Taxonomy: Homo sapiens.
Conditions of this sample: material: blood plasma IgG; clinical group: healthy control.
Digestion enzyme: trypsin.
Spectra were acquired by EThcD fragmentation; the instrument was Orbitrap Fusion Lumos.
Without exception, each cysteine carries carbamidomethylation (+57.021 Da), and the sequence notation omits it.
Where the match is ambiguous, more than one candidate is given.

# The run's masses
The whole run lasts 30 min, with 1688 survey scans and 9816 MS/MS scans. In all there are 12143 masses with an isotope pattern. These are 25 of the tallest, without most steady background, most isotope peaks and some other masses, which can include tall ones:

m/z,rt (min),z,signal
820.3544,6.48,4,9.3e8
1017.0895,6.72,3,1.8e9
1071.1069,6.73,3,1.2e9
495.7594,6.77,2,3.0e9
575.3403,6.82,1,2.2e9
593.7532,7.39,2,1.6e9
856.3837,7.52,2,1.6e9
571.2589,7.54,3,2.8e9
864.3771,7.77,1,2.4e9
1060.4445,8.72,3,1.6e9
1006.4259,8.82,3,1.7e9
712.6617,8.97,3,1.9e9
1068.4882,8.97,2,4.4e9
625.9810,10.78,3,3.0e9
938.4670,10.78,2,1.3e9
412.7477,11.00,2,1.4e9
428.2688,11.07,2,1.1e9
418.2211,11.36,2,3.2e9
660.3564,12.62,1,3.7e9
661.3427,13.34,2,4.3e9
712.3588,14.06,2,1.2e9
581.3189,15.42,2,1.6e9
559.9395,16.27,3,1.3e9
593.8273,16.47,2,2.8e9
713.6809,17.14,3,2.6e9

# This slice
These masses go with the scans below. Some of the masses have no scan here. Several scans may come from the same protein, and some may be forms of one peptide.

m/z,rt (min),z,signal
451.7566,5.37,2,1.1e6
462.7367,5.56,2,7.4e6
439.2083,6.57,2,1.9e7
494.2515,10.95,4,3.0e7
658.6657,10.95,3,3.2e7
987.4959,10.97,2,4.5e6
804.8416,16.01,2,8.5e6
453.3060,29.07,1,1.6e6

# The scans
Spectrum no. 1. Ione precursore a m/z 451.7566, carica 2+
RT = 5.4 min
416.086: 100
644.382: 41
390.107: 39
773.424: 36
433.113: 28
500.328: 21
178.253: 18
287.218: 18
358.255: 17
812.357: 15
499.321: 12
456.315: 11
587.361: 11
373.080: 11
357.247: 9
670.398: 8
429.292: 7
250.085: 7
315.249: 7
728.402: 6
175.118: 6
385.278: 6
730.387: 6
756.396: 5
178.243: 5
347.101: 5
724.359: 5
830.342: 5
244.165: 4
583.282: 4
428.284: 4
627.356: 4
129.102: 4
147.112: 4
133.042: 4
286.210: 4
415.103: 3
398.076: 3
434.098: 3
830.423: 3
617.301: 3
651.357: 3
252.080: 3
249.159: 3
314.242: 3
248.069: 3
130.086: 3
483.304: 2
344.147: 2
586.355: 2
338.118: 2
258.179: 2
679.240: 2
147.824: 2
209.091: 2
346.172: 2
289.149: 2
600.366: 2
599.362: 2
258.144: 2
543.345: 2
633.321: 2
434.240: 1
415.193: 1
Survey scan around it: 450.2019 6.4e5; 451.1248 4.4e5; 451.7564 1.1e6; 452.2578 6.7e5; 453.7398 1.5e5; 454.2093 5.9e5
Assignments: y1 at 147.112, y7 at 633.321, z7 at 617.301, z8 at 730.387, b5 at 483.304, b7 at 627.356, b8 at 756.396, c2 at 287.218, c3 at 358.255, c4 at 429.292, c5 at 500.328, c6 at 587.361, c7 at 644.382, c8 at 773.424, y1-H2O at 129.102, y1-NH3 at 130.086, y2-H2O at 258.144, c2-H at 286.210, c3-H at 357.247, c4-H at 428.284, c5-H at 499.321, c6-H at 586.355, a7 at 599.362, a8 at 728.402
Candidate: RLAAASGEK (prob. 99%)
From: Protease 1 (P15636, Achromobacter lyticus), a common contaminant

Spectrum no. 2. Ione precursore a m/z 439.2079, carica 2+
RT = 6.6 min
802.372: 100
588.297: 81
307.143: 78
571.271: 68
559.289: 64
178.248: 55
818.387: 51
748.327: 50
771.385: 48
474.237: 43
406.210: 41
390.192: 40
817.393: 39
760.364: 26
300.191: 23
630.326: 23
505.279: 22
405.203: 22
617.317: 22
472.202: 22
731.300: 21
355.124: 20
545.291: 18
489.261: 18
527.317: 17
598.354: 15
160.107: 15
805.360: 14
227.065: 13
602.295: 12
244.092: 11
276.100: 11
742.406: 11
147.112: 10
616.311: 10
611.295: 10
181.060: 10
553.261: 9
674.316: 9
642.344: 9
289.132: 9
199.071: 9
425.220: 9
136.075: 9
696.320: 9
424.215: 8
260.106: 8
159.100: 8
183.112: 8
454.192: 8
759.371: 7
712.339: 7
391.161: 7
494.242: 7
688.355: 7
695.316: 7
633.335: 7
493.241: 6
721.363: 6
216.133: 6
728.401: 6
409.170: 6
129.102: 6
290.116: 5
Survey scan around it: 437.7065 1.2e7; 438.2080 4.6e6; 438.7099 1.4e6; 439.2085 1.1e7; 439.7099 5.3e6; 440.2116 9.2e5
Assignments: y1 at 147.112, y2 at 307.143, y3 at 406.210, y4 at 505.279, y5 at 633.335, z3 at 390.192, z4 at 489.261, z5 at 617.317, b4 at 472.202, b5 at 571.271, b6 at 731.300, c5 at 588.297, c6 at 748.327, y1-H2O at 129.102, y2-H2O at 289.132, y2-NH3 at 290.116, y5-NH3 at 616.311, b2-H2O at 227.065, b3-H2O at 355.124, b4-H2O at 454.192, b5-H2O at 553.261, int(DQ) at 244.092, int(VC) at 260.106
Candidate: EDQVVCK (prob. 95%)
From: CD5 antigen-like (CD5L, O43866)

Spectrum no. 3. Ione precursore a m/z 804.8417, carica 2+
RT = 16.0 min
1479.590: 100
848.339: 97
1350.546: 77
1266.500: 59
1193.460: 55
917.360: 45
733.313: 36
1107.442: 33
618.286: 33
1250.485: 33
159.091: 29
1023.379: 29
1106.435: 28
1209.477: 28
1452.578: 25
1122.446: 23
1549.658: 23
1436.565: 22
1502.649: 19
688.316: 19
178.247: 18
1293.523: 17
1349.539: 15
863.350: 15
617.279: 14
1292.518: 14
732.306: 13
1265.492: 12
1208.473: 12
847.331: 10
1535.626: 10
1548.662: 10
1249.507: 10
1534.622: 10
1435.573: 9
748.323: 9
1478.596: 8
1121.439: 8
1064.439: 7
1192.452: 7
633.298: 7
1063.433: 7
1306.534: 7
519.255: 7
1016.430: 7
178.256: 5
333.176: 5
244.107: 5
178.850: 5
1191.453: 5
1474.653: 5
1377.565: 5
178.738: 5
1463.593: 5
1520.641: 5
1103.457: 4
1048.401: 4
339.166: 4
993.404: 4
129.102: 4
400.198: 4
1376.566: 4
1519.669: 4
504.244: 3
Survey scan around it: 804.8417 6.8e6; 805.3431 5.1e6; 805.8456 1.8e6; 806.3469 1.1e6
Assignments: y3 at 333.176, y4 at 519.255, y5 at 633.298, y6 at 748.323, y7 at 863.350, y8 at 1023.379, y9 at 1122.446, y10 at 1209.477, y11 at 1266.500, y12 at 1452.578, z5 at 617.279, z6 at 732.306, z7 at 847.331, z9 at 1106.435, z10 at 1193.460, z11 at 1250.485, z12 at 1436.565, z13 at 1535.626, b4 at 400.198, c9 at 993.404, c10 at 1107.442, c11 at 1293.523, c12 at 1350.546, c13 at 1479.590, y10-NH3 at 1192.452, y13-NH3 at 1534.622, z4+H at 504.244, z5+H at 618.286, z6+H at 733.313, z7+H at 848.339, c11-H at 1292.518, c12-H at 1349.539, a2 at 129.102, int(WG) at 244.107, immonium W at 159.091
Candidate: GVWGSVCDDNWGEK (prob. 99%)
From: CD5 antigen-like (CD5L, O43866)

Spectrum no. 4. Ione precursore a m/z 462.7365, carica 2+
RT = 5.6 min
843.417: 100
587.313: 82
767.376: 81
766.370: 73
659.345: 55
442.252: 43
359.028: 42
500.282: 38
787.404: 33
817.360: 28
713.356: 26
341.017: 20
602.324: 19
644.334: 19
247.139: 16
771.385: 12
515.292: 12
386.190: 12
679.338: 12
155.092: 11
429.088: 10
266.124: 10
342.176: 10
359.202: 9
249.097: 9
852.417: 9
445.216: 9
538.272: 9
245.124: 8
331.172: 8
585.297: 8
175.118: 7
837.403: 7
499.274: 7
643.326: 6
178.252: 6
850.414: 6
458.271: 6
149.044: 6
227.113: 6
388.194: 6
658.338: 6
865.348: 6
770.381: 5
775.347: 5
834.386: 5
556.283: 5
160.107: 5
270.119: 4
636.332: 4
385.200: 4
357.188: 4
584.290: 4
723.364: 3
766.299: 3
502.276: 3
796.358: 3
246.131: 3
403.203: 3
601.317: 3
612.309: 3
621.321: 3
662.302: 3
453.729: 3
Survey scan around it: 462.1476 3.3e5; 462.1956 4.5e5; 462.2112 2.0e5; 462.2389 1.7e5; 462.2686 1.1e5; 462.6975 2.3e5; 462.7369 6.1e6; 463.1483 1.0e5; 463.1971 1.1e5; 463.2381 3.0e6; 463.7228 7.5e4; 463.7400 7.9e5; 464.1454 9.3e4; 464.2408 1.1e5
Assignments: y1 at 175.118, y3 at 359.202, y4 at 458.271, y5 at 515.292, y6 at 602.324, y7 at 659.345, y8 at 787.404, z2 at 246.131, z4 at 442.252, z5 at 499.274, z7 at 643.326, z8 at 771.385, b2 at 266.124, c1 at 155.092, c8 at 767.376, y2-NH3 at 245.124, y3-NH3 at 342.176, y6-NH3 at 585.297, y8-NH3 at 770.381, y8-H2O^2 at 385.200, z2+H at 247.139, z5+H at 500.282, z6+H at 587.313, z7+H at 644.334, b2-NH3 at 249.097, c7-H at 679.338, c8-H at 766.370, prec-H2O^2 at 453.729
Candidate: HQGSGVPSR (prob. 99%)
From: Probable non-functional immunoglobulin lambda variable 5-48 (IGLV5-48, A0A075B6I7)

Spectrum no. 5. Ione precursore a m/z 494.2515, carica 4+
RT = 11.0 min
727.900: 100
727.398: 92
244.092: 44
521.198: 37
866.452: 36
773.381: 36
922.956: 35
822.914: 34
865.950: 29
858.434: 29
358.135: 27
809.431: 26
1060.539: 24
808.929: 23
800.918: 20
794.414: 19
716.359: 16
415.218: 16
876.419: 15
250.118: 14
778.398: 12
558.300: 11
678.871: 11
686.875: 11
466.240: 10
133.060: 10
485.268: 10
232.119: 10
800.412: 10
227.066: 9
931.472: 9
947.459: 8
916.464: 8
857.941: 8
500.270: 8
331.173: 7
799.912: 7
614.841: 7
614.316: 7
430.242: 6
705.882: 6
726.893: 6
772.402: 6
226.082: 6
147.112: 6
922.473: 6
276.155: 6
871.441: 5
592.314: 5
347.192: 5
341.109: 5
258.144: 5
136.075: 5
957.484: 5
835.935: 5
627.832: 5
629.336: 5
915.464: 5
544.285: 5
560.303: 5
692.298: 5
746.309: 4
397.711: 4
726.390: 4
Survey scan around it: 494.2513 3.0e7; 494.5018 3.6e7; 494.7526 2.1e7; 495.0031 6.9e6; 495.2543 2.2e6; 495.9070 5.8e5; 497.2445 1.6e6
Assignments: y1 at 147.112, y2 at 276.155, y3 at 347.192, y5 at 560.303, y7 at 794.414, y7^2 at 397.711, y8 at 931.472, y8^2 at 466.240, y10^2 at 558.300, y11^2 at 614.841, y13^2 at 678.871, y14^2 at 727.398, y14^3 at 485.268, y15^2 at 808.929, y16^2 at 865.950, z3 at 331.173, z4 at 430.242, z5 at 544.285, z7 at 778.398, z15^2 at 800.918, z16^2 at 857.941, b2 at 244.092, b3 at 358.135, b4 at 521.198, b7 at 746.309, c1 at 133.060, c6 at 692.298, c8 at 876.419, c9 at 947.459, c10 at 1060.539, c13^2 at 716.359, c14^2 at 773.381, c15^2 at 822.914, c16^2 at 858.434, c17^2 at 922.956, y2-H2O at 258.144, y15-NH3^2 at 800.412, z8+H at 916.464, b2-H2O at 226.082, b2-NH3 at 227.066, b3-NH3 at 341.109, immonium Y at 136.075, y14^2+i at 727.900, y15^2+i at 809.431, y16^2+i at 866.452
Candidate: DQNYPGAIAIHHPNVAEK (prob. 99%)
From: Protease 1 (P15636, Achromobacter lyticus), a common contaminant

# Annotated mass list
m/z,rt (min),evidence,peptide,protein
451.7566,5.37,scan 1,RLAAASGEK,"Protease 1 (P15636) of Achromobacter lyticus, a contaminant"
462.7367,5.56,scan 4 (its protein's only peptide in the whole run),HQGSGVPSR,IGLV5-48 (rests on one peptide)
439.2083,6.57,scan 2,EDQVVCK,CD5L
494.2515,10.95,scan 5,DQNYPGAIAIHHPNVAEK,"Protease 1 (P15636) of Achromobacter lyticus, a contaminant"
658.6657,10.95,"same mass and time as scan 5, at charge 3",DQNYPGAIAIHHPNVAEK,"Protease 1 (P15636) of Achromobacter lyticus, a contaminant"
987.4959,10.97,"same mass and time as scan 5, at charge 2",DQNYPGAIAIHHPNVAEK,"Protease 1 (P15636) of Achromobacter lyticus, a contaminant"
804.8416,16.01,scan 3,GVWGSVCDDNWGEK,CD5L
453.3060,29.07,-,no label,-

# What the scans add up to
- Scans 1 and 5: 2 peptides of Protease 1 (P15636, Achromobacter lyticus), a common contaminant. These scans cover residues 197-205 and 343-360 of its 653 residues.
- Scans 2 and 3: 2 peptides of CD5 antigen-like (CD5L, O43866). These scans cover residues 263-283 of its 347 residues.